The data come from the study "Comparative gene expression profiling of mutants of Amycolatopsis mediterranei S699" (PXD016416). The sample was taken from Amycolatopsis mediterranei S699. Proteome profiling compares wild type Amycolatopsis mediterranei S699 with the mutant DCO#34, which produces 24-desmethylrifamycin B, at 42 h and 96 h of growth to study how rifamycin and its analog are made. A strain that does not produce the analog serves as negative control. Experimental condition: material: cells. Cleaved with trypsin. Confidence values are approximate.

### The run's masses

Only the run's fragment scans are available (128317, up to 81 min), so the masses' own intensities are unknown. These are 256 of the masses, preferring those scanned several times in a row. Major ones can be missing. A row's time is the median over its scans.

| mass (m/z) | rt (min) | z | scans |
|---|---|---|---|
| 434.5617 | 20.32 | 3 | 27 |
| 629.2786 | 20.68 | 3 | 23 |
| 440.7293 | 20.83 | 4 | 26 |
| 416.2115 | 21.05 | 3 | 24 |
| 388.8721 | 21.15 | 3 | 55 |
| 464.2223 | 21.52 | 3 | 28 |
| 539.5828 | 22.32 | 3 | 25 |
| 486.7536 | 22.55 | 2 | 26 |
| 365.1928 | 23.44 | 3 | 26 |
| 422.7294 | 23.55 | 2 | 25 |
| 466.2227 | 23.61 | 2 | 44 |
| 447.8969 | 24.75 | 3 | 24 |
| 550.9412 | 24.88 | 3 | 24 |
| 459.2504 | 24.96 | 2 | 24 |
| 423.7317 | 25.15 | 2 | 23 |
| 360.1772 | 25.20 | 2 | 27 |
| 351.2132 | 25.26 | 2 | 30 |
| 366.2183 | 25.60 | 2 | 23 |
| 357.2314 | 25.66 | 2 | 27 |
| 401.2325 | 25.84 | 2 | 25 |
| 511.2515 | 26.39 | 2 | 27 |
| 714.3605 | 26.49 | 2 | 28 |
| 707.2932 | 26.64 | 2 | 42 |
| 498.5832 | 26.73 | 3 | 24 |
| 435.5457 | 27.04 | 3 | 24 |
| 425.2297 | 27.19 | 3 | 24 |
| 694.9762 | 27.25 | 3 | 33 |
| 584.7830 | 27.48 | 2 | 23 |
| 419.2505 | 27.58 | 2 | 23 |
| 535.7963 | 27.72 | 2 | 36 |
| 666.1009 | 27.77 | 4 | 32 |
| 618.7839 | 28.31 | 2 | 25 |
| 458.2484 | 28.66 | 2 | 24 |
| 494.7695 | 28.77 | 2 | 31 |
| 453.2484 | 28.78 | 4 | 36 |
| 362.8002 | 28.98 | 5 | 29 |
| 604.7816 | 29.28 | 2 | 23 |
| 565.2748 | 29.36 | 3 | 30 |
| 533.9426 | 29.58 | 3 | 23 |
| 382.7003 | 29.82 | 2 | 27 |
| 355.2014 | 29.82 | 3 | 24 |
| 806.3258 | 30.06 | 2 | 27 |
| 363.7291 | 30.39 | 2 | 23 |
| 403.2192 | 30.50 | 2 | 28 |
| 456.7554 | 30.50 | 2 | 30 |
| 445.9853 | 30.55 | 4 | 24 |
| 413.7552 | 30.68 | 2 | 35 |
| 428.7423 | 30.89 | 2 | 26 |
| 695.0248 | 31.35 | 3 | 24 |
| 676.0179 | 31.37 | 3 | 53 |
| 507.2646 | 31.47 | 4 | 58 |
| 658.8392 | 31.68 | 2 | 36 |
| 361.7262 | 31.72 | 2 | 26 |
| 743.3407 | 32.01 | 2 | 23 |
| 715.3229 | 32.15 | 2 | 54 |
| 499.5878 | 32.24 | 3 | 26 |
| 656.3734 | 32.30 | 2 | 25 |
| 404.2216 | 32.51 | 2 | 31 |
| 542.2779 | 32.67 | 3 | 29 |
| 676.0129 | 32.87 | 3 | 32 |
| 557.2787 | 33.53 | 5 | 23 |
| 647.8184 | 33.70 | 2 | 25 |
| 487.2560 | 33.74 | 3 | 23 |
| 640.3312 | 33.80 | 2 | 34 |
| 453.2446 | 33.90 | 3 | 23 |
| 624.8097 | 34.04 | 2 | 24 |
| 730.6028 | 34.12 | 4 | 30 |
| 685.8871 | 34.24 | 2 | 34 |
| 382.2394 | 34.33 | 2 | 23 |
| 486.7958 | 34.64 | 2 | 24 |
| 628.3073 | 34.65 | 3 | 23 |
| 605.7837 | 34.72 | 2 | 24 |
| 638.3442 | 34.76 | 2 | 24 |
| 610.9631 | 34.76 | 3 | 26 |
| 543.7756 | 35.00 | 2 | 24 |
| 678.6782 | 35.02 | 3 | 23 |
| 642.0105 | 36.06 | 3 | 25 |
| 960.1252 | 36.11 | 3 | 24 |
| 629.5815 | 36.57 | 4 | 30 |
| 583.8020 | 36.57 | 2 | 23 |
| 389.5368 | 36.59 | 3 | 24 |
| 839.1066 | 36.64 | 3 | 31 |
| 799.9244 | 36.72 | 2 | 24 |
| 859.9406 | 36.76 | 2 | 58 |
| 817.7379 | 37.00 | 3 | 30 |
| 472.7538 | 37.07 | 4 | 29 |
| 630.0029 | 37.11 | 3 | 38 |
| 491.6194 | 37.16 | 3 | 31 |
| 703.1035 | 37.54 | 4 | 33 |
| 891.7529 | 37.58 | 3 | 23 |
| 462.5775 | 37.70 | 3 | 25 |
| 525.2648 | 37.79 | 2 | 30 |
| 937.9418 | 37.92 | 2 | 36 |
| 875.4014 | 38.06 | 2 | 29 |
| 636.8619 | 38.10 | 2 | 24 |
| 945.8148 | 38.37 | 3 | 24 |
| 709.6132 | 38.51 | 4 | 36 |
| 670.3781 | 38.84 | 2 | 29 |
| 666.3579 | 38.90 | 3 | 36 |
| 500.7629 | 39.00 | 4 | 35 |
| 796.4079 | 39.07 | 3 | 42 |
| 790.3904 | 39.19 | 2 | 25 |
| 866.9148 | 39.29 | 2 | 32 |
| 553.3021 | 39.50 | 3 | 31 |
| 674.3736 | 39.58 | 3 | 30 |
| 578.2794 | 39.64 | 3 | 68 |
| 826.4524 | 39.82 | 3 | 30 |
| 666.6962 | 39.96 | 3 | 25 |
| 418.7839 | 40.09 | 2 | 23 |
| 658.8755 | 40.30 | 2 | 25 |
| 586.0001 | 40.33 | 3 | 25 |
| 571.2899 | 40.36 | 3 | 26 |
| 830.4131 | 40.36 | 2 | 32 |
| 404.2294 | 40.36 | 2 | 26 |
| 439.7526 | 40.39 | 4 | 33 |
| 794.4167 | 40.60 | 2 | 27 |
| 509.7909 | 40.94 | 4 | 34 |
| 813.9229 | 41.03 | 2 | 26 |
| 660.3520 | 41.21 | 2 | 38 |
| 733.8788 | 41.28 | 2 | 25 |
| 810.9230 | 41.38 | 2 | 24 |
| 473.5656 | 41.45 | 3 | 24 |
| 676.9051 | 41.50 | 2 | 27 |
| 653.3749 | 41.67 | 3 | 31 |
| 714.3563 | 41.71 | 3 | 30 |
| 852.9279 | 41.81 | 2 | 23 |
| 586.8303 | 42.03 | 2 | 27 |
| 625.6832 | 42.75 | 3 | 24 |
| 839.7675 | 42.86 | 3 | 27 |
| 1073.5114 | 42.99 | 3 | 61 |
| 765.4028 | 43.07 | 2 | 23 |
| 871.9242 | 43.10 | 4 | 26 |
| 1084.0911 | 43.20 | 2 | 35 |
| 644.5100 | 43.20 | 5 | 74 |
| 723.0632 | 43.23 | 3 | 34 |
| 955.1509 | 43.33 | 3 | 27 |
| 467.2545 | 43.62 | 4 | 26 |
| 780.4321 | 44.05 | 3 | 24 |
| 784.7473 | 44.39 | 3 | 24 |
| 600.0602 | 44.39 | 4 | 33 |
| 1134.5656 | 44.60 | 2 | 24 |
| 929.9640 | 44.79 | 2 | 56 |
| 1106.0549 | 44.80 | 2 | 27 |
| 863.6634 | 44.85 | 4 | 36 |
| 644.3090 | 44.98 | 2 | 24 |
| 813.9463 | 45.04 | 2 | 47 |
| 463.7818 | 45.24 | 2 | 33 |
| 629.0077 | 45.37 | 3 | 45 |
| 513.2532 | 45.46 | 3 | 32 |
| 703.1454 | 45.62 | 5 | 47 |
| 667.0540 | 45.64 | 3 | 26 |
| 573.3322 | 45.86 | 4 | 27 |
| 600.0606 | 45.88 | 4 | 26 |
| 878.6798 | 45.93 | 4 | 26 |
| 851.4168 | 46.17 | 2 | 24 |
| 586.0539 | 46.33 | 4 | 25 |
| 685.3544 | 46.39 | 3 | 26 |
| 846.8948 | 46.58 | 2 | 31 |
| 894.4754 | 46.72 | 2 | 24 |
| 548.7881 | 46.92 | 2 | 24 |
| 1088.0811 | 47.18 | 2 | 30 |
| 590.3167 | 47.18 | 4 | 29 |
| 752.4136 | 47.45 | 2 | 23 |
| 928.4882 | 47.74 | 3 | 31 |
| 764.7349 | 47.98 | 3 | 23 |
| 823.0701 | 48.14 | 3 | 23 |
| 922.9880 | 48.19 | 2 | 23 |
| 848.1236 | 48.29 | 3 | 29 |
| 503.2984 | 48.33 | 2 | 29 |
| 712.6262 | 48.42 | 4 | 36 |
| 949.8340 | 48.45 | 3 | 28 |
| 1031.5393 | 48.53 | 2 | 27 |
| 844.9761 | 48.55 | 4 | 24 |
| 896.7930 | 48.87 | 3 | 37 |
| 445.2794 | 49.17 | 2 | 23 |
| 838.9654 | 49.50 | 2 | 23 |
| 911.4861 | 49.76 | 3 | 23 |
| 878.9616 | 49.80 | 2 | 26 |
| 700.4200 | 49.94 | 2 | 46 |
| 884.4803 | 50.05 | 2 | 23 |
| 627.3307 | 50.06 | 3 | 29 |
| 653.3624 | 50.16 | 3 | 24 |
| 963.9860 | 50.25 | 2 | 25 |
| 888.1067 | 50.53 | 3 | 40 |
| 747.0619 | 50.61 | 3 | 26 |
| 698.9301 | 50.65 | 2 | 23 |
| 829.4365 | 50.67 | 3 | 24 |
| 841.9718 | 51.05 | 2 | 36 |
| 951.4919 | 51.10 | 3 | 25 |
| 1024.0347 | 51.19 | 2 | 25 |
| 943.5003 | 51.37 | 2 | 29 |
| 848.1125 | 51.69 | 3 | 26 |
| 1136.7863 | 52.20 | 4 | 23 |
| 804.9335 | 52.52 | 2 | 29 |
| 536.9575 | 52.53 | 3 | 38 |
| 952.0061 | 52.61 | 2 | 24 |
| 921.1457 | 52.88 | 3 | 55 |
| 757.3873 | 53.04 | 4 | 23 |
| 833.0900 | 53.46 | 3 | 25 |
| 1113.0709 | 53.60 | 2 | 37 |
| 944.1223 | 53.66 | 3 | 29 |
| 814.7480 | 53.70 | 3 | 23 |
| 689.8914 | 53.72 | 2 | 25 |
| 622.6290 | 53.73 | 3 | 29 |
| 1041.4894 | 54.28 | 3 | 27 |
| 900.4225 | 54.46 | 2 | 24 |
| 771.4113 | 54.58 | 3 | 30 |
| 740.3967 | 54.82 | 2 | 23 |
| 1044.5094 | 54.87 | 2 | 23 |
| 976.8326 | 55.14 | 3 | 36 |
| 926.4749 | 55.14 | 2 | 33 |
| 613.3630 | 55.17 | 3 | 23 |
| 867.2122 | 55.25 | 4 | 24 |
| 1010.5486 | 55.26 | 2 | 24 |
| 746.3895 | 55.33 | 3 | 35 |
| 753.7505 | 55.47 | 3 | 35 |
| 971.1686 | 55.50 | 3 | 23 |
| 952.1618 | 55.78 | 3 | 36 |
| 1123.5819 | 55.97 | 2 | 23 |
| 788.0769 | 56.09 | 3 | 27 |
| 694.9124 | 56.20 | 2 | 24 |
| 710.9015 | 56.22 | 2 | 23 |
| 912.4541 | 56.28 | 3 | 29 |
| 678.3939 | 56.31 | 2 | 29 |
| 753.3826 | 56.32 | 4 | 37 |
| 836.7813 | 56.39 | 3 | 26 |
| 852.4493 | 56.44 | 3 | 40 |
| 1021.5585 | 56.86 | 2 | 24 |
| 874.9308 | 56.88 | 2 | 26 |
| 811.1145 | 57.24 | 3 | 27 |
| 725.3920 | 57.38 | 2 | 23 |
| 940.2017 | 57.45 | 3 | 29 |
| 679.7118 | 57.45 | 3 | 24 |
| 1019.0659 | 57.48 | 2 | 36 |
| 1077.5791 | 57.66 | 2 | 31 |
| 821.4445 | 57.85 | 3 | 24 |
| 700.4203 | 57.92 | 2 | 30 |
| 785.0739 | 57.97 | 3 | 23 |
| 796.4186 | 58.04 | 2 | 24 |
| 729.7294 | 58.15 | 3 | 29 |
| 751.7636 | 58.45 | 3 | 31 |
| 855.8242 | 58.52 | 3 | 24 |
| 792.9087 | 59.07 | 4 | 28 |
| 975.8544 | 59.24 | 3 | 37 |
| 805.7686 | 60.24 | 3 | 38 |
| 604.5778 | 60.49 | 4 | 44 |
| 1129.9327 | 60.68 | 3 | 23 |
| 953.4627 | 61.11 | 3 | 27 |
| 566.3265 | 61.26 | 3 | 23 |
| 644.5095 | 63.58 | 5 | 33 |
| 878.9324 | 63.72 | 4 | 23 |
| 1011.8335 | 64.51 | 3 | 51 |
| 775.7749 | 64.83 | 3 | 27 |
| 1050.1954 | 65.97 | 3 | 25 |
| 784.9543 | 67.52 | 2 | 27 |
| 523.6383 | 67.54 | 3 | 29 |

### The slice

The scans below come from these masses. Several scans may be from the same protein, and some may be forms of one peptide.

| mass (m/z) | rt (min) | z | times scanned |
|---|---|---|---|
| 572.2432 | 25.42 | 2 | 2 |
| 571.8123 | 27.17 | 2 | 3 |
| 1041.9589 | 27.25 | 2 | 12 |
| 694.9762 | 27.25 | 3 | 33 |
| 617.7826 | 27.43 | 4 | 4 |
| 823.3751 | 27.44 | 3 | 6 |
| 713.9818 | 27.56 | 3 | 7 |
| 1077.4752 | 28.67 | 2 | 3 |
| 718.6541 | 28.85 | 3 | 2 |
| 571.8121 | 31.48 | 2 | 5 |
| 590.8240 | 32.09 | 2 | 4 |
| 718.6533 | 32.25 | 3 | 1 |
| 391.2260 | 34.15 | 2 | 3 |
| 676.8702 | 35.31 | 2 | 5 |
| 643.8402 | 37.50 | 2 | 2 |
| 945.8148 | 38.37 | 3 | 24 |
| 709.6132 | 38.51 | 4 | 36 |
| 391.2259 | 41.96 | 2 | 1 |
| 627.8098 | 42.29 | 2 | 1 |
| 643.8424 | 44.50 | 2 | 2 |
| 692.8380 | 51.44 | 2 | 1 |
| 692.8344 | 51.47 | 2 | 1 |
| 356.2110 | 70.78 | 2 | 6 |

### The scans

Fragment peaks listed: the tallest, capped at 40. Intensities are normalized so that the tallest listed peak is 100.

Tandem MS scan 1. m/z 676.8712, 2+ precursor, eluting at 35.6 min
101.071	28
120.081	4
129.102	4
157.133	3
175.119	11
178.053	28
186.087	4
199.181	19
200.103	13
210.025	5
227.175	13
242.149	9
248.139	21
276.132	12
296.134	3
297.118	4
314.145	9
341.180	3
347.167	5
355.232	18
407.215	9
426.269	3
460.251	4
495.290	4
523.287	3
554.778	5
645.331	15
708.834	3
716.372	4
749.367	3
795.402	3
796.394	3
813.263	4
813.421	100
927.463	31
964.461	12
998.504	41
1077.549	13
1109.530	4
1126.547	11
Hits:
1. LLQANPAGQLGDR [99%]
From: ABC3 transporter permease C-terminal domain-containing protein (RAM_47535, A0A9R0P8Y1)
Ion assignments:
m/z 101.071: imm Q
m/z 175.119: y1
m/z 186.087: int. AN
m/z 199.181: a2
m/z 200.103: int. QA
m/z 227.175: b2
m/z 242.149: int. LQ
m/z 314.145: int. QAN
m/z 347.167: y3
m/z 355.232: b3
m/z 407.215: y8++
m/z 426.269: b4
m/z 460.251: y4
m/z 523.287: b5-NH3
m/z 554.778: y11-H2O++
m/z 645.331: y6
m/z 716.372: y7
m/z 795.402: y8-H2O
m/z 796.394: y8-NH3
m/z 813.421: y8
m/z 927.463: y9
m/z 998.504: y10
m/z 1109.530: y11-NH3

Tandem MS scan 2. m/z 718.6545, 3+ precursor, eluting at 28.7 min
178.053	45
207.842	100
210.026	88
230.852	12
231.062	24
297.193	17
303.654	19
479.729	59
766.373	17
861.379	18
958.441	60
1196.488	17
Hits:
1. DDEPAKPAEGDAPAADADAEKA [60%]
From: Polyribonucleotide nucleotidyltransferase (pnp, A0A9R0UBP2), if the peptide is right
Ion assignments:
m/z 231.062: b2
m/z 297.193: int. PAK
m/z 479.729: y10++
m/z 861.379: y9
m/z 958.441: y10
m/z 1196.488: b12

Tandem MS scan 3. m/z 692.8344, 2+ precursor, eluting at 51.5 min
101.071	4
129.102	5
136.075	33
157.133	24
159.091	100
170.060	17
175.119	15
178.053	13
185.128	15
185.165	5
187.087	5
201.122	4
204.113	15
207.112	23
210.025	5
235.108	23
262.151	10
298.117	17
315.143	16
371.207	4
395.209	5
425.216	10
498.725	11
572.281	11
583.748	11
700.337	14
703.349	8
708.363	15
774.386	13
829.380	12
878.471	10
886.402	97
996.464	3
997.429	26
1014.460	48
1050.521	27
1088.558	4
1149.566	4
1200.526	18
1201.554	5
Hits:
1. ALWQGEQFYSR [99%]
From: ABC3 transporter permease C-terminal domain-containing protein (RAM_47535, A0A9R0P8Y1)
Ion assignments:
m/z 101.071: imm Q
m/z 136.075: imm Y
m/z 157.133: a2
m/z 159.091: imm W
m/z 175.119: y1
m/z 185.128: b2
m/z 262.151: y2
m/z 315.143: int. WQ
m/z 371.207: b3
m/z 425.216: y3
m/z 498.725: y8-H2O++
m/z 572.281: y4
m/z 700.337: y5
m/z 829.380: y6
m/z 886.402: y7
m/z 996.464: y8-H2O
m/z 997.429: y8-NH3
m/z 1014.460: y8
m/z 1200.526: y9

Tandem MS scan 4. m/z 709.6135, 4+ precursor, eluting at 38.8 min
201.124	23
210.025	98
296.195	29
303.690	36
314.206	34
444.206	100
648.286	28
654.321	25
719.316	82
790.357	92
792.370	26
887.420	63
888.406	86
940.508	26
Hits:
1. ISLIVVKDDEPAKPAEGDAPAADADAEK [60%]
From: Polyribonucleotide nucleotidyltransferase (pnp, A0A9R0UBP2), if the peptide is right
Ion assignments:
m/z 201.124: b2
m/z 296.195: b3-H2O
m/z 314.206: b3
m/z 444.206: y9++
m/z 648.286: y6
m/z 719.316: y7
m/z 790.357: y8
m/z 887.420: y9

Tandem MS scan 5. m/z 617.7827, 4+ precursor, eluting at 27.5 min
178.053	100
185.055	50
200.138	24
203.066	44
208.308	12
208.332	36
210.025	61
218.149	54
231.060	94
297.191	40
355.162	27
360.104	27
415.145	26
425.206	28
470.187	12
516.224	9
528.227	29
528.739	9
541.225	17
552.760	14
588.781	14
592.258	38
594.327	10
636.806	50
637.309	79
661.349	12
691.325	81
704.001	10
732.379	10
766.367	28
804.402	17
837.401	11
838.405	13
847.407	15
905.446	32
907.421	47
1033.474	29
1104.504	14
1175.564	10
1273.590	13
Hits:
1. DDEPAKPAEGDAPAADADAEKADAK [90%]
From: Polyribonucleotide nucleotidyltransferase (pnp, A0A9R0UBP2)
Ion assignments:
m/z 200.138: y2-H2O
m/z 203.066: a2
m/z 218.149: y2
m/z 231.060: b2
m/z 297.191: int. PAK
m/z 355.162: int. PAEG
m/z 360.104: b3
m/z 470.187: int. PAEGD
m/z 541.225: int. PAEGDA
m/z 552.760: y11++
m/z 594.327: int. PAKPAE
m/z 636.806: y13++
m/z 661.349: y6
m/z 732.379: y7
m/z 847.407: y8
m/z 1033.474: y10
m/z 1104.504: y11
m/z 1175.564: y12

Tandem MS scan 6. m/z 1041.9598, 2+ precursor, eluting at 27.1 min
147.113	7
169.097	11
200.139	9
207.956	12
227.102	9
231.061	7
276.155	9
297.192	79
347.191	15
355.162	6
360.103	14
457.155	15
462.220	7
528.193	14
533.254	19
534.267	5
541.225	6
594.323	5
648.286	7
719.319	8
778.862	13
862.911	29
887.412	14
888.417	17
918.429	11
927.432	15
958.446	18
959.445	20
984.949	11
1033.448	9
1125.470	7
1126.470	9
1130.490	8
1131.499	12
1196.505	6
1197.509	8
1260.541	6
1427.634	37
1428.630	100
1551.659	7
Relative to scan 5, this peptide measures about 385.20 Da lighter. Recurring here: scan 5's b2 and b3. Moved by the same mass: scan 5's y6 to 276.155 (y2 here), y7 to 347.191 (y3 here), y8 to 462.220 (y4 here), y10 to 648.286 (y6 here), y11 to 719.319 (y7 here).
Hits:
1. DDEPAKPAEGDAPAADADAEK [99%]
From: Polyribonucleotide nucleotidyltransferase (pnp, A0A9R0UBP2)
Ion assignments:
m/z 147.113: y1
m/z 231.061: b2
m/z 276.155: y2
m/z 297.192: int. PAK
m/z 347.191: y3
m/z 355.162: int. PAEG
m/z 360.103: b3
m/z 457.155: b4
m/z 462.220: y4
m/z 528.193: b5
m/z 533.254: y5
m/z 541.225: int. PAEGDA
m/z 594.323: int. PAKPAE
m/z 648.286: y6
m/z 719.319: y7
m/z 887.412: y9
m/z 958.446: y10
m/z 959.445: y10 iso1
m/z 1033.448: precursor-NH3++
m/z 1125.470: b11
m/z 1126.470: b11 iso1
m/z 1130.490: y12
m/z 1196.505: b12
m/z 1197.509: b12 iso1
m/z 1427.634: y15

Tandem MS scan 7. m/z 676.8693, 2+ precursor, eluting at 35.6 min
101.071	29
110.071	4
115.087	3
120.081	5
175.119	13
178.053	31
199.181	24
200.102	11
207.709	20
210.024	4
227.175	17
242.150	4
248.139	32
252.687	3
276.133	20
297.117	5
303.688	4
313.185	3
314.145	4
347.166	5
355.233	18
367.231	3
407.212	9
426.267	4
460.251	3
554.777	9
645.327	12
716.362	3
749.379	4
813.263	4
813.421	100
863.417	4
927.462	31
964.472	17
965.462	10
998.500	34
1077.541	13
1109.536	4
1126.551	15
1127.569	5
Same precursor as scan 1 and at about the same time. Recurring here: that scan's y3, y4, y6, y7, y8, y8++, y9 and y10.
Hits:
1. LLQANPAGQLGDR [99%]
From: ABC3 transporter permease C-terminal domain-containing protein (RAM_47535, A0A9R0P8Y1)
Ion assignments:
m/z 101.071: imm Q
m/z 175.119: y1
m/z 199.181: a2
m/z 200.102: int. QA
m/z 227.175: b2
m/z 242.150: int. LQ
m/z 313.185: int. LQA
m/z 314.145: int. QAN
m/z 347.166: y3
m/z 355.233: b3
m/z 407.212: y8++
m/z 426.267: b4
m/z 460.251: y4
m/z 554.777: y11-H2O++
m/z 645.327: y6
m/z 716.362: y7
m/z 813.421: y8
m/z 927.462: y9
m/z 998.500: y10
m/z 1109.536: y11-NH3
m/z 1126.551: y11

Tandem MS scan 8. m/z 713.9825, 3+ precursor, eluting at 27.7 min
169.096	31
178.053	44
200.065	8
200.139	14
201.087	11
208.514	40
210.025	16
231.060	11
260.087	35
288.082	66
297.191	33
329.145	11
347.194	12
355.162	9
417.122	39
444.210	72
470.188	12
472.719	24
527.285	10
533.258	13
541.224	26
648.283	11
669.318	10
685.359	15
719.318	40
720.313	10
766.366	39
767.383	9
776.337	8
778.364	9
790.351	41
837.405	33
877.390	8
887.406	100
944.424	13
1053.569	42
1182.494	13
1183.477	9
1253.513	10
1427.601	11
Hits:
1. (+57.02)-DDEPAKPAEGDAPAADADAEK [45%]
2. DD(+57.02)EPAKPAEGDAPAADADAEK [15%]
3. D(+57.02)DEPAKPAEGDAPAADADAEK [15%]
Positional isomers that this scan does not fully resolve.
From: Polyribonucleotide nucleotidyltransferase (pnp, A0A9R0UBP2), if the peptide is right
Ion assignments for the leading candidate:
m/z 169.096: int. PA
m/z 200.139: int. AK
m/z 201.087: int. AE
m/z 260.087: a2
m/z 288.082: b2
m/z 297.191: int. PAK
m/z 329.145: int. AADA
m/z 347.194: y3
m/z 355.162: int. PAEG
m/z 417.122: b3
m/z 444.210: y9++
m/z 470.188: int. PAEGD
m/z 533.258: y5
m/z 541.224: int. PAEGDA
m/z 648.283: y6
m/z 719.318: y7
m/z 778.364: y16++
m/z 790.351: y8
m/z 887.406: y9
m/z 1182.494: b11
m/z 1253.513: b12
m/z 1427.601: y15

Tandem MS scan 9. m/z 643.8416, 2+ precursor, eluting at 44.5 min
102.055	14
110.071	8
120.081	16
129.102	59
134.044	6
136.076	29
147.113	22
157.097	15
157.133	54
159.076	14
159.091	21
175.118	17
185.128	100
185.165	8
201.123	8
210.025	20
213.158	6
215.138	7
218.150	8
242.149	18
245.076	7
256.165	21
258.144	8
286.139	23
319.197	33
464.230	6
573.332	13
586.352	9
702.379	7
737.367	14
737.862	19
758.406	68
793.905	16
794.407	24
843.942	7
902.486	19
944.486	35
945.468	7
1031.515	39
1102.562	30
Hits:
1. LAASWDGPAVTAK [99%]
From: ABC3 transporter permease C-terminal domain-containing protein (RAM_47535, A0A9R0P8Y1)
Ion assignments:
m/z 129.102: y1-H2O
m/z 147.113: y1
m/z 157.133: a2
m/z 159.076: int. AS
m/z 159.091: imm W
m/z 185.128: b2
m/z 201.123: y2-NH3
m/z 218.150: y2
m/z 256.165: b3
m/z 319.197: y3
m/z 464.230: y9-NH3++
m/z 586.352: y6
m/z 758.406: y8
m/z 944.486: y9
m/z 1031.515: y10
m/z 1102.562: y11

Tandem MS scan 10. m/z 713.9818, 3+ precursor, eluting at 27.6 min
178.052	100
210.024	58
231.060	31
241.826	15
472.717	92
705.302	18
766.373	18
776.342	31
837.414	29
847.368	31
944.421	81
Hits:
1. DDEPAKPAEGDAPAAD(+57.02)ADAEK [15%]
2. DDEPAKPAEGDAPAADAD(+57.02)AEK [15%]
3. DDEPAKPAEGDAPAADADAE(+57.02)K [10%]
Positional isomers that this scan does not fully resolve.
From: Polyribonucleotide nucleotidyltransferase (pnp, A0A9R0UBP2), if the peptide is right
Ion assignments for the leading candidate:
m/z 231.060: b2
m/z 472.717: y9++
m/z 705.302: y6
m/z 776.342: y7
m/z 847.368: y8
m/z 944.421: y9

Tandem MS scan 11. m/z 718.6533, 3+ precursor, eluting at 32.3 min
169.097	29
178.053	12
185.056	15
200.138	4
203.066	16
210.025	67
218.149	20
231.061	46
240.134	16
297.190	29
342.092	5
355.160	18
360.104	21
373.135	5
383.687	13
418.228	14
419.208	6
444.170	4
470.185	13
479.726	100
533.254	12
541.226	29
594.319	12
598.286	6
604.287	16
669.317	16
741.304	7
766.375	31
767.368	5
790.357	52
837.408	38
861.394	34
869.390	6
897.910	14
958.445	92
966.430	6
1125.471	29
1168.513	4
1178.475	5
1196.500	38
Against scan 6, this peptide measures about 71.03 Da heavier. Shared peaks include scan 6's b2, b3, b11 and b12. Shifted by that mass: that scan's y1 to 218.149 (y2 here), y3 to 418.228 (y4 here), y4 to 533.254 (y5 here), y5 to 604.287 (y6 here), y7 to 790.357 (y8 here).
Hits:
1. DDEPAKPAEGDAPAADADAEKA [90%]
From: Polyribonucleotide nucleotidyltransferase (pnp, A0A9R0UBP2)
Ion assignments:
m/z 169.097: int. PA
m/z 200.138: y2-H2O
m/z 203.066: a2
m/z 218.149: y2
m/z 231.061: b2
m/z 240.134: int. APA
m/z 297.190: int. PAK
m/z 342.092: b3-H2O
m/z 355.160: int. PAEG
m/z 360.104: b3
m/z 373.135: int. AEGD
m/z 418.228: y4
m/z 470.185: int. PAEGD
m/z 479.726: y10++
m/z 533.254: y5
m/z 541.226: int. PAEGDA
m/z 594.319: int. PAKPAE
m/z 604.287: y6
m/z 790.357: y8
m/z 861.394: y9
m/z 958.445: y10
m/z 1125.471: b11
m/z 1168.513: a12
m/z 1196.500: b12

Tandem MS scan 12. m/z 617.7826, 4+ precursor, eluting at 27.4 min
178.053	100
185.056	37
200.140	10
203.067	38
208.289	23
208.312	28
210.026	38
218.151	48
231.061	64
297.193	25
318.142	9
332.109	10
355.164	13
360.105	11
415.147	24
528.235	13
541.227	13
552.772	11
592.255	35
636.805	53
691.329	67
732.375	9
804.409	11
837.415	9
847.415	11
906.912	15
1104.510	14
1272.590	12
The same precursor as scan 5 and at about the same time. Shared peaks include scan 5's b2, b3, y2, y7, y8, y11, y11++ and y13++.
Hits:
1. DDEPAKPAEGDAPAADADAEKADAK [90%]
From: Polyribonucleotide nucleotidyltransferase (pnp, A0A9R0UBP2)
Ion assignments:
m/z 200.140: y2-H2O
m/z 203.067: a2
m/z 218.151: y2
m/z 231.061: b2
m/z 297.193: int. PAK
m/z 332.109: a3
m/z 360.105: b3
m/z 541.227: int. PAEGDA
m/z 552.772: y11++
m/z 636.805: y13++
m/z 732.375: y7
m/z 847.415: y8
m/z 906.912: y19++
m/z 1104.510: y11
m/z 1272.590: y13

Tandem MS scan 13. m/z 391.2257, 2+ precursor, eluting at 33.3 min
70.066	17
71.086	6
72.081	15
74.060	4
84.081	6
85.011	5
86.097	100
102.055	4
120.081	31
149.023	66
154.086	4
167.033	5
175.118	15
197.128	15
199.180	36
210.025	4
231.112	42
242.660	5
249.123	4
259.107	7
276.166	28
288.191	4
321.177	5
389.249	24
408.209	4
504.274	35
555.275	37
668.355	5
Hits:
1. LLFSSSK [98%]
From: ABC3 transporter permease C-terminal domain-containing protein (RAM_47535, A0A9R0P8Y1)
Ion assignments:
m/z 84.081: imm K-NH3
m/z 86.097: imm L/I
m/z 120.081: imm F
m/z 199.180: a2
m/z 321.177: y3
m/z 408.209: y4
m/z 555.275: y5
m/z 668.355: y6

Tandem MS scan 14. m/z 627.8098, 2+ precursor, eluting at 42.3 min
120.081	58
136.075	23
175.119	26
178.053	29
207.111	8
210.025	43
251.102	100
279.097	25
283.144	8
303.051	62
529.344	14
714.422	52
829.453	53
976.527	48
Hits:
1. DYFDGQQIIR [99%]
From: ABC3 transporter permease C-terminal domain-containing protein (RAM_47535, A0A9R0P8Y1)
Ion assignments:
m/z 120.081: imm F
m/z 136.075: imm Y
m/z 175.119: y1
m/z 251.102: a2
m/z 279.097: b2
m/z 529.344: y4
m/z 714.422: y6
m/z 829.453: y7
m/z 976.527: y8

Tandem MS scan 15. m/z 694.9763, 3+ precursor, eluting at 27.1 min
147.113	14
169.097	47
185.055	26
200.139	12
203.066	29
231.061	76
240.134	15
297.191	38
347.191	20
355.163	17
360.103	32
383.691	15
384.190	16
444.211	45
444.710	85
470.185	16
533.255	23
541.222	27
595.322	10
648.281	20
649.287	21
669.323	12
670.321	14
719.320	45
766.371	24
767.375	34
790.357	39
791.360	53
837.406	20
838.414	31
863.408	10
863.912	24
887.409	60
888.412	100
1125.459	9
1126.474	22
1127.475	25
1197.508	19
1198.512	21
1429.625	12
Same neutral mass as scan 6, at another charge and at about the same time. Shared peaks include that scan's b3, b11, y1, y3, y5, y6, y7 and y9.
Hits:
1. DDEPAKPAEGDAPAADADAEK [99%]
From: Polyribonucleotide nucleotidyltransferase (pnp, A0A9R0UBP2)
Ion assignments:
m/z 147.113: y1
m/z 203.066: a2
m/z 231.061: b2
m/z 240.134: int. APA
m/z 297.191: int. PAK
m/z 347.191: y3
m/z 355.163: int. PAEG
m/z 360.103: b3
m/z 444.211: y9++
m/z 470.185: int. PAEGD
m/z 533.255: y5
m/z 541.222: int. PAEGDA
m/z 648.281: y6
m/z 719.320: y7
m/z 790.357: y8
m/z 887.409: y9
m/z 1125.459: b11

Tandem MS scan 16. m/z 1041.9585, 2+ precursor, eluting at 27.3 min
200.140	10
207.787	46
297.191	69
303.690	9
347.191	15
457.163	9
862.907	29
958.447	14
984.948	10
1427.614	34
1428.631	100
The same precursor as scan 6 and at about the same time. The peaks in common include scan 6's b4, y3, y10 and y15.
Hits:
1. DDEPAKPAEGDAPAADADAEK [60%]
From: Polyribonucleotide nucleotidyltransferase (pnp, A0A9R0UBP2), if the peptide is right
Ion assignments:
m/z 297.191: int. PAK
m/z 347.191: y3
m/z 457.163: b4
m/z 958.447: y10
m/z 1427.614: y15

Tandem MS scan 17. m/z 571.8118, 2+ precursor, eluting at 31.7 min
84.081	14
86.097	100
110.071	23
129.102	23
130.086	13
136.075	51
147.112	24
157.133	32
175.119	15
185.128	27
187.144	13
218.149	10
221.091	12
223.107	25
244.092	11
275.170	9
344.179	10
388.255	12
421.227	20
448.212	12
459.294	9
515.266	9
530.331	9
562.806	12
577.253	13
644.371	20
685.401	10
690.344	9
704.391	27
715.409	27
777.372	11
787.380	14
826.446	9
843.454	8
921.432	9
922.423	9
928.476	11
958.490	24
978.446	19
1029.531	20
Hits:
1. IADQANAALQK [99%]
From: ABC3 transporter permease C-terminal domain-containing protein (RAM_47535, A0A9R0P8Y1)
Ion assignments:
m/z 84.081: imm K-NH3
m/z 86.097: imm L/I
m/z 129.102: y1-H2O
m/z 130.086: y1-NH3
m/z 147.112: y1
m/z 157.133: a2
m/z 185.128: b2
m/z 244.092: int. DQ
m/z 275.170: y2
m/z 388.255: y3
m/z 459.294: y4
m/z 515.266: y10++
m/z 530.331: y5
m/z 562.806: precursor-H2O++
m/z 644.371: y6
m/z 715.409: y7
m/z 826.446: y8-NH3
m/z 958.490: y9
m/z 1029.531: y10
Probably co-isolated: YGGSSLESADR [z=2] - y1 175.119, b2 221.091, y4 448.212, y5 577.253, y6 690.344, y7 777.372, y10 978.446

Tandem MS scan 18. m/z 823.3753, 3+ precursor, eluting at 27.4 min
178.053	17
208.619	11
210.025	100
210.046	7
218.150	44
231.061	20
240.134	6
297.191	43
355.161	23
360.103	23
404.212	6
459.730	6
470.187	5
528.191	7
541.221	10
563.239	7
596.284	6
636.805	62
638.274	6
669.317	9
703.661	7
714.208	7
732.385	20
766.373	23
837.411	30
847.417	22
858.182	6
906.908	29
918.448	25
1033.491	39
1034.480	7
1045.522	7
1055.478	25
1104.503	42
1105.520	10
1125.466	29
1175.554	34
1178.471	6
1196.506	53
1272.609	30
The same neutral mass as scan 5, at another charge and at about the same time. Shared peaks include that scan's b3, y2, y7, y8, y10, y11, y12 and y13++.
Hits:
1. DDEPAKPAEGDAPAADADAEKADAK [99%]
From: Polyribonucleotide nucleotidyltransferase (pnp, A0A9R0UBP2)
Ion assignments:
m/z 218.150: y2
m/z 231.061: b2
m/z 240.134: int. APA
m/z 297.191: int. PAK
m/z 355.161: int. PAEG
m/z 360.103: b3
m/z 404.212: y4
m/z 459.730: y9++
m/z 470.187: int. PAEGD
m/z 528.191: b5
m/z 541.221: int. PAEGDA
m/z 563.239: b11++
m/z 636.805: y13++
m/z 638.274: b6-H2O
m/z 732.385: y7
m/z 847.417: y8
m/z 906.908: y19++
m/z 918.448: y9
m/z 1033.491: y10
m/z 1104.503: y11
m/z 1125.466: b11
m/z 1175.554: y12
m/z 1196.506: b12
m/z 1272.609: y13

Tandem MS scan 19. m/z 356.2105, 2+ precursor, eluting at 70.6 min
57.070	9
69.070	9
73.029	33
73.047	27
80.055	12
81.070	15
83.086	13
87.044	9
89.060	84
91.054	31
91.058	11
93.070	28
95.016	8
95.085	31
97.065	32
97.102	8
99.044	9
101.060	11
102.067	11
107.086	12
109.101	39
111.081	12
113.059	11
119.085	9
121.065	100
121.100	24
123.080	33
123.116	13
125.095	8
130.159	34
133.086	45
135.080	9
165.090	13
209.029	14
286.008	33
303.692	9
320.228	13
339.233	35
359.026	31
Hits: no peptide assigned

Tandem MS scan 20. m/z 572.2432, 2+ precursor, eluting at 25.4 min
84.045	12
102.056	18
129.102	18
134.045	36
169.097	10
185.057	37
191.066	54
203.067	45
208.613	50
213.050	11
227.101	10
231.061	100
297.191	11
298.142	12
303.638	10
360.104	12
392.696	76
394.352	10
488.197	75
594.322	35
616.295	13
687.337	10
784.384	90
Compared with scan 6, the neutral mass is about 939.43 Da lighter. Recurring here: scan 6's b2 and b3. Moved by the same mass: scan 6's y15 to 488.197 (y5 here).
Hits:
1. DDEPAKPAEGD [99%]
From: Polyribonucleotide nucleotidyltransferase (pnp, A0A9R0UBP2)
Ion assignments:
m/z 84.045: imm E-H2O
m/z 102.056: imm E
m/z 134.045: y1
m/z 169.097: int. PA
m/z 191.066: y2
m/z 203.067: a2
m/z 213.050: b2-H2O
m/z 227.101: int. EP
m/z 231.061: b2
m/z 297.191: int. PAK
m/z 298.142: int. EPA
m/z 360.104: b3
m/z 392.696: y8++
m/z 488.197: y5
m/z 594.322: int. PAKPAE
m/z 616.295: y6
m/z 687.337: y7
m/z 784.384: y8

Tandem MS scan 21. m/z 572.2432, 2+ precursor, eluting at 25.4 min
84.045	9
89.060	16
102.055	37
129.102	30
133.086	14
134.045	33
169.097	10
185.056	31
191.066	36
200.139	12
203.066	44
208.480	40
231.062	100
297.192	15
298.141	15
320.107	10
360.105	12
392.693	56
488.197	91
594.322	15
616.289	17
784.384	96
The same precursor as scan 20 and at about the same time. Recurring here: that scan's b2, b3, y1, y2, y5, y6, y8 and y8++.
Hits:
1. DDEPAKPAEGD [99%]
From: Polyribonucleotide nucleotidyltransferase (pnp, A0A9R0UBP2)
Ion assignments:
m/z 84.045: imm E-H2O
m/z 102.055: imm E
m/z 134.045: y1
m/z 169.097: int. PA
m/z 191.066: y2
m/z 200.139: int. AK
m/z 203.066: a2
m/z 231.062: b2
m/z 297.192: int. PAK
m/z 298.141: int. EPA
m/z 320.107: y3
m/z 360.105: b3
m/z 392.693: y8++
m/z 488.197: y5
m/z 594.322: int. PAKPAE
m/z 616.289: y6
m/z 784.384: y8

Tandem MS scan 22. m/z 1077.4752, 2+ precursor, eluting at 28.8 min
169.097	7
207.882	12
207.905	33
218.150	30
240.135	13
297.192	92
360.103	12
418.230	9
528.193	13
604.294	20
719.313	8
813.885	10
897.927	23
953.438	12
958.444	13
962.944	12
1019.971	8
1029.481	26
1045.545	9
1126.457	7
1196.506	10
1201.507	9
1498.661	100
Same neutral mass as scan 11, in a different charge state, but 4 min earlier. Shared peaks include that scan's b3, b12, y2, y4, y6 and y10.
Hits:
1. DDEPAKPAEGDAPAADADAEKA [99%]
From: Polyribonucleotide nucleotidyltransferase (pnp, A0A9R0UBP2)
Ion assignments:
m/z 169.097: int. PA
m/z 218.150: y2
m/z 240.135: int. APA
m/z 297.192: int. PAK
m/z 360.103: b3
m/z 418.230: y4
m/z 528.193: b5
m/z 604.294: y6
m/z 719.313: y7
m/z 813.885: y17++
m/z 897.927: y19++
m/z 958.444: y10
m/z 1019.971: y21++
m/z 1029.481: y11
m/z 1196.506: b12
m/z 1498.661: y16

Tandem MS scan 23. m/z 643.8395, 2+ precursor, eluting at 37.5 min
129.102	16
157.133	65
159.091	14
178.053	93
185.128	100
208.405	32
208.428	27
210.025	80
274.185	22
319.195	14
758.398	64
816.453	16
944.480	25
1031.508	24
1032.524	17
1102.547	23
The same precursor as scan 9, but 7 min earlier. Shared peaks include that scan's b2, y3, y8, y9, y10 and y11.
Hits:
1. LAASWDGPAVTAK [90%]
From: ABC3 transporter permease C-terminal domain-containing protein (RAM_47535, A0A9R0P8Y1)
Ion assignments:
m/z 129.102: y1-H2O
m/z 157.133: a2
m/z 159.091: imm W
m/z 185.128: b2
m/z 319.195: y3
m/z 758.398: y8
m/z 944.480: y9
m/z 1031.508: y10
m/z 1102.547: y11

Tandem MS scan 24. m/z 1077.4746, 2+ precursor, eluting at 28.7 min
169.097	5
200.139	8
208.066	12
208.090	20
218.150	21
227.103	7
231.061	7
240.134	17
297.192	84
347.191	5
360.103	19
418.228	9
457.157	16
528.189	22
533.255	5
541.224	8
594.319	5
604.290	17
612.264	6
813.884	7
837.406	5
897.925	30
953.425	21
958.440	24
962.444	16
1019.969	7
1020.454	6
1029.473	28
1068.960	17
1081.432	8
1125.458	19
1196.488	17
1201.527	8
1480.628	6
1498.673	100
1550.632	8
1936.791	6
Same precursor as scan 22 and at about the same time. Shared peaks include that scan's y4, y6, y10, y11, y16, y17++, y19++ and y21++.
Hits:
1. DDEPAKPAEGDAPAADADAEKA [99%]
From: Polyribonucleotide nucleotidyltransferase (pnp, A0A9R0UBP2)
Ion assignments:
m/z 169.097: int. PA
m/z 200.139: y2-H2O
m/z 218.150: y2
m/z 227.103: int. EP
m/z 231.061: b2
m/z 240.134: int. APA
m/z 297.192: int. PAK
m/z 347.191: y3
m/z 360.103: b3
m/z 418.228: y4
m/z 457.157: b4
m/z 528.189: b5
m/z 533.255: y5
m/z 541.224: int. PAEGDA
m/z 594.319: int. PAKPAE
m/z 604.290: y6
m/z 813.884: y17++
m/z 897.925: y19++
m/z 953.425: b9
m/z 958.440: y10
m/z 962.444: y20++
m/z 1019.969: y21++
m/z 1029.473: y11
m/z 1068.960: precursor-NH3++
m/z 1125.458: b11
m/z 1196.488: b12
m/z 1201.527: y13
m/z 1480.628: y16-H2O
m/z 1498.673: y16
m/z 1550.632: b16
m/z 1936.791: b20

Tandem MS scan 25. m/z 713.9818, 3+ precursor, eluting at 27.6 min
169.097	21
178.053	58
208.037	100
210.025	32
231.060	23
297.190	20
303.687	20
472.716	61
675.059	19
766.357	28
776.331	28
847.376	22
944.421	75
Hits:
1. DDEPAKPAEGDAPAAD(+57.02)ADAEK [15%]
2. DDEPAKPAEGDAPAADAD(+57.02)AEK [15%]
3. DDEPAKPAEGDAPAADADAE(+57.02)K [10%]
Positional isomers that this scan does not fully resolve.
From: Polyribonucleotide nucleotidyltransferase (pnp, A0A9R0UBP2), if the peptide is right
Ion assignments for the leading candidate:
m/z 169.097: int. PA
m/z 231.060: b2
m/z 297.190: int. PAK
m/z 472.716: y9++
m/z 776.331: y7
m/z 847.376: y8
m/z 944.421: y9

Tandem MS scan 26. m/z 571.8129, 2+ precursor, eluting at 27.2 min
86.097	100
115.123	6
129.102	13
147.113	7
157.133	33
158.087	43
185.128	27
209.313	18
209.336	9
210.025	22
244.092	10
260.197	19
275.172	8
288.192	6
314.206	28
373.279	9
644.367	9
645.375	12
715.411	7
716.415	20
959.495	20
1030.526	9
Same precursor as scan 17, but 4 min earlier. The peaks in common include scan 17's b2, y1, y2, y6 and y7.
Hits:
1. IADQANAALQK [99%]
From: ABC3 transporter permease C-terminal domain-containing protein (RAM_47535, A0A9R0P8Y1)
Ion assignments:
m/z 86.097: imm L/I
m/z 129.102: y1-H2O
m/z 147.113: y1
m/z 157.133: a2
m/z 185.128: b2
m/z 244.092: int. DQ
m/z 275.172: y2
m/z 644.367: y6
m/z 715.411: y7

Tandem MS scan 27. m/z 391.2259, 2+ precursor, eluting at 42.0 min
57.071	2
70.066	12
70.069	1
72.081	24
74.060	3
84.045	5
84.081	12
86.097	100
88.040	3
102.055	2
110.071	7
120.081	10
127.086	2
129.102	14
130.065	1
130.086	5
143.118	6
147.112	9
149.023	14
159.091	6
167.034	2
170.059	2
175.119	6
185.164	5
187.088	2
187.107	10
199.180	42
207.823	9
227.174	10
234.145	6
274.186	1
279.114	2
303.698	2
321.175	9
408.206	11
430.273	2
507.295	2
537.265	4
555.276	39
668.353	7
The same precursor as scan 13, but 9 min later. Recurring here: scan 13's y3, y4, y5 and y6.
Hits:
1. LLFSSSK [99%]
From: ABC3 transporter permease C-terminal domain-containing protein (RAM_47535, A0A9R0P8Y1)
Ion assignments:
m/z 84.081: imm K-NH3
m/z 86.097: imm L/I
m/z 120.081: imm F
m/z 129.102: y1-H2O
m/z 130.086: y1-NH3
m/z 147.112: y1
m/z 199.180: a2
m/z 227.174: b2
m/z 234.145: y2
m/z 321.175: y3
m/z 408.206: y4
m/z 537.265: y5-H2O
m/z 555.276: y5
m/z 668.353: y6

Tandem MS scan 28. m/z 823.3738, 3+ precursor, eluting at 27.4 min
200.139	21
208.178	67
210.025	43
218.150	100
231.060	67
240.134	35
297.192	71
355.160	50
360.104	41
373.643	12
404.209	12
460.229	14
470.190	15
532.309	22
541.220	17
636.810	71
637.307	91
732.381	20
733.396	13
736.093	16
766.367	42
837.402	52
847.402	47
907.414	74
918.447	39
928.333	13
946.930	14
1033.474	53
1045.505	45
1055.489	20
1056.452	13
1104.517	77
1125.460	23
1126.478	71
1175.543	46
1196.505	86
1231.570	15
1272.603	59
The same neutral mass as scan 12, at another charge and at about the same time. Shared peaks include that scan's b2, b3, y2, y7, y8, y11, y13 and y13++.
Hits:
1. DDEPAKPAEGDAPAADADAEKADAK [99%]
From: Polyribonucleotide nucleotidyltransferase (pnp, A0A9R0UBP2)
Ion assignments:
m/z 200.139: y2-H2O
m/z 218.150: y2
m/z 231.060: b2
m/z 240.134: int. APA
m/z 297.192: int. PAK
m/z 355.160: int. PAEG
m/z 360.104: b3
m/z 404.209: y4
m/z 532.309: y5
m/z 541.220: int. PAEGDA
m/z 636.810: y13++
m/z 637.307: y13++ iso1
m/z 732.381: y7
m/z 847.402: y8
m/z 918.447: y9
m/z 1033.474: y10
m/z 1104.517: y11
m/z 1125.460: b11
m/z 1175.543: y12
m/z 1196.505: b12
m/z 1272.603: y13

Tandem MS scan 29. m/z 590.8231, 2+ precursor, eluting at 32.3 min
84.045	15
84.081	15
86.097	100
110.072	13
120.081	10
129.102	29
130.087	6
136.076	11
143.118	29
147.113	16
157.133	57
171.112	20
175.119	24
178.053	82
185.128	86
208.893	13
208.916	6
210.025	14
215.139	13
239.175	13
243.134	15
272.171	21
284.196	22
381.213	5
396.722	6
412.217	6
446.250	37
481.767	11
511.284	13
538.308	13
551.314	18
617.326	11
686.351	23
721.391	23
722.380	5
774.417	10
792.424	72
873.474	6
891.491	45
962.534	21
Hits: unknown

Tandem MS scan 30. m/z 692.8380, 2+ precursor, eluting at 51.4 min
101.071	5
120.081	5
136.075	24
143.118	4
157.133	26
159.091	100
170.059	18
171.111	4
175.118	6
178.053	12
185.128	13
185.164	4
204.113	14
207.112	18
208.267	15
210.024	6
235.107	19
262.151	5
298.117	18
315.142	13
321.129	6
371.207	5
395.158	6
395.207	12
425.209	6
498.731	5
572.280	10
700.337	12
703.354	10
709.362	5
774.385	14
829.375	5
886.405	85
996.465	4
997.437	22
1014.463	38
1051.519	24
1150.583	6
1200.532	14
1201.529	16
Same precursor as scan 3 and at about the same time. The peaks in common include that scan's y2, y3, y4, y5, y6, y7, y8 and y9.
Hits:
1. ALWQGEQFYSR [99%]
From: ABC3 transporter permease C-terminal domain-containing protein (RAM_47535, A0A9R0P8Y1)
Ion assignments:
m/z 101.071: imm Q
m/z 120.081: imm F
m/z 136.075: imm Y
m/z 157.133: a2
m/z 159.091: imm W
m/z 175.118: y1
m/z 185.128: b2
m/z 262.151: y2
m/z 315.142: int. WQ
m/z 371.207: b3
m/z 425.209: y3
m/z 498.731: y8-H2O++
m/z 572.280: y4
m/z 700.337: y5
m/z 829.375: y6
m/z 886.405: y7
m/z 996.465: y8-H2O
m/z 997.437: y8-NH3
m/z 1014.463: y8
m/z 1200.532: y9
m/z 1201.529: y9 iso1

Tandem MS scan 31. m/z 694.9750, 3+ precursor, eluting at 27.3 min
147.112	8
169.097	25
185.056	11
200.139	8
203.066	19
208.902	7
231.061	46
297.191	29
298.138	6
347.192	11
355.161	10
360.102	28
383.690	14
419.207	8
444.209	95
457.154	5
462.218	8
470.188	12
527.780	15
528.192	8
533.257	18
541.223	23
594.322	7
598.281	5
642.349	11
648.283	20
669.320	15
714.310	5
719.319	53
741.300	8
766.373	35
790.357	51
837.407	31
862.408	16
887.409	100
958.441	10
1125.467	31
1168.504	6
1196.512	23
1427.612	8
Same neutral mass as scan 6, at another charge and at about the same time. Recurring here: that scan's y3, y4, y5, y6, y7, y9, y10 and y15.
Hits:
1. DDEPAKPAEGDAPAADADAEK [99%]
From: Polyribonucleotide nucleotidyltransferase (pnp, A0A9R0UBP2)
Ion assignments:
m/z 147.112: y1
m/z 169.097: int. PA
m/z 200.139: int. AK
m/z 203.066: a2
m/z 231.061: b2
m/z 297.191: int. PAK
m/z 298.138: int. EPA
m/z 347.192: y3
m/z 355.161: int. PAEG
m/z 360.102: b3
m/z 444.209: y9++
m/z 457.154: b4
m/z 462.218: y4
m/z 470.188: int. PAEGD
m/z 528.192: b5
m/z 533.257: y5
m/z 541.223: int. PAEGDA
m/z 594.322: int. PAKPAE
m/z 648.283: y6
m/z 714.310: y15++
m/z 719.319: y7
m/z 790.357: y8
m/z 862.408: y18++
m/z 887.409: y9
m/z 958.441: y10
m/z 1125.467: b11
m/z 1168.504: a12
m/z 1196.512: b12
m/z 1427.612: y15

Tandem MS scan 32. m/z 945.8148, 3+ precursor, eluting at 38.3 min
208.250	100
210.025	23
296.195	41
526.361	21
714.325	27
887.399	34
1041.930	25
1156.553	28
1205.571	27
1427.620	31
Against scan 31, this peptide measures about 752.52 Da heavier. The peaks in common include scan 31's y9, y15 and y15++.
Hits:
1. ISLIVVKDDEPAKPAEGDAPAADADAEK [60%]
From: Polyribonucleotide nucleotidyltransferase (pnp, A0A9R0UBP2), if the peptide is right
Ion assignments:
m/z 296.195: b3-H2O
m/z 526.361: b5
m/z 714.325: y15++
m/z 887.399: y9
m/z 1427.620: y15

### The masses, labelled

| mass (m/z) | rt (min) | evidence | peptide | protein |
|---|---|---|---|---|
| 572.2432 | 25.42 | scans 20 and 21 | DDEPAKPAEGD | pnp |
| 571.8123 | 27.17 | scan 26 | IADQANAALQK | ABC3 transporter permease C-terminal domain-containing protein (A0A9R0P8Y1) |
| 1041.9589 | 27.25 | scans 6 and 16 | DDEPAKPAEGDAPAADADAEK | pnp |
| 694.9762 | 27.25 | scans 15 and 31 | DDEPAKPAEGDAPAADADAEK | pnp |
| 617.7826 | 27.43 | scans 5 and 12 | DDEPAKPAEGDAPAADADAEKADAK | pnp |
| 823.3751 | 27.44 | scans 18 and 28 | DDEPAKPAEGDAPAADADAEKADAK | pnp |
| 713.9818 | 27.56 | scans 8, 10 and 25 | (+57.02)-DDEPAKPAEGDAPAADADAEK (only a guess) | pnp, if the peptide is right |
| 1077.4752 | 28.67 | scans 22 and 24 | DDEPAKPAEGDAPAADADAEKA | pnp |
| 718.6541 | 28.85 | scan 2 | DDEPAKPAEGDAPAADADAEKA (uncertain) | pnp, if the peptide is right |
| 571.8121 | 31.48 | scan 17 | IADQANAALQK | ABC3 transporter permease C-terminal domain-containing protein (A0A9R0P8Y1) |
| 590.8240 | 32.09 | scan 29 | not assigned | - |
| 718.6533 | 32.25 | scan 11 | DDEPAKPAEGDAPAADADAEKA | pnp |
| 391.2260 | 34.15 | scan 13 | LLFSSSK | ABC3 transporter permease C-terminal domain-containing protein (A0A9R0P8Y1) |
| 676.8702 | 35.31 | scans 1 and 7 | LLQANPAGQLGDR | ABC3 transporter permease C-terminal domain-containing protein (A0A9R0P8Y1) |
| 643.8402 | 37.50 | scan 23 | LAASWDGPAVTAK | ABC3 transporter permease C-terminal domain-containing protein (A0A9R0P8Y1) |
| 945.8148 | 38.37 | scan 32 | ISLIVVKDDEPAKPAEGDAPAADADAEK (uncertain) | pnp, if the peptide is right |
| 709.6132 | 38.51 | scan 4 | ISLIVVKDDEPAKPAEGDAPAADADAEK (uncertain) | pnp, if the peptide is right |
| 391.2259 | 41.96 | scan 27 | LLFSSSK | ABC3 transporter permease C-terminal domain-containing protein (A0A9R0P8Y1) |
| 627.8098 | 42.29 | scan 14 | DYFDGQQIIR | ABC3 transporter permease C-terminal domain-containing protein (A0A9R0P8Y1) |
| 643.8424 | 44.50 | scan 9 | LAASWDGPAVTAK | ABC3 transporter permease C-terminal domain-containing protein (A0A9R0P8Y1) |
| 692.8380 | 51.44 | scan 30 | ALWQGEQFYSR | ABC3 transporter permease C-terminal domain-containing protein (A0A9R0P8Y1) |
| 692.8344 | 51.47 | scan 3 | ALWQGEQFYSR | ABC3 transporter permease C-terminal domain-containing protein (A0A9R0P8Y1) |
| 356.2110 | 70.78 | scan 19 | not assigned | - |

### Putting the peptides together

- Scans 1, 3, 7, 9, 13, 14, 17, 23, 26, 27 and 30: 6 peptides of ABC3 transporter permease C-terminal domain-containing protein (RAM_47535, A0A9R0P8Y1). These scans cover residues 52-62, 70-86, 124-136, 455-465 and 533-545 of its 749 residues.
- Scans 5, 6, 11, 12, 15, 18, 20, 21, 22, 24, 28 and 31: 4 peptides of Polyribonucleotide nucleotidyltransferase (pnp, A0A9R0UBP2). These scans cover residues 729-753 of its 753 residues. Scans 2, 4, 8, 10, 16, 25 and 32 may belong here too.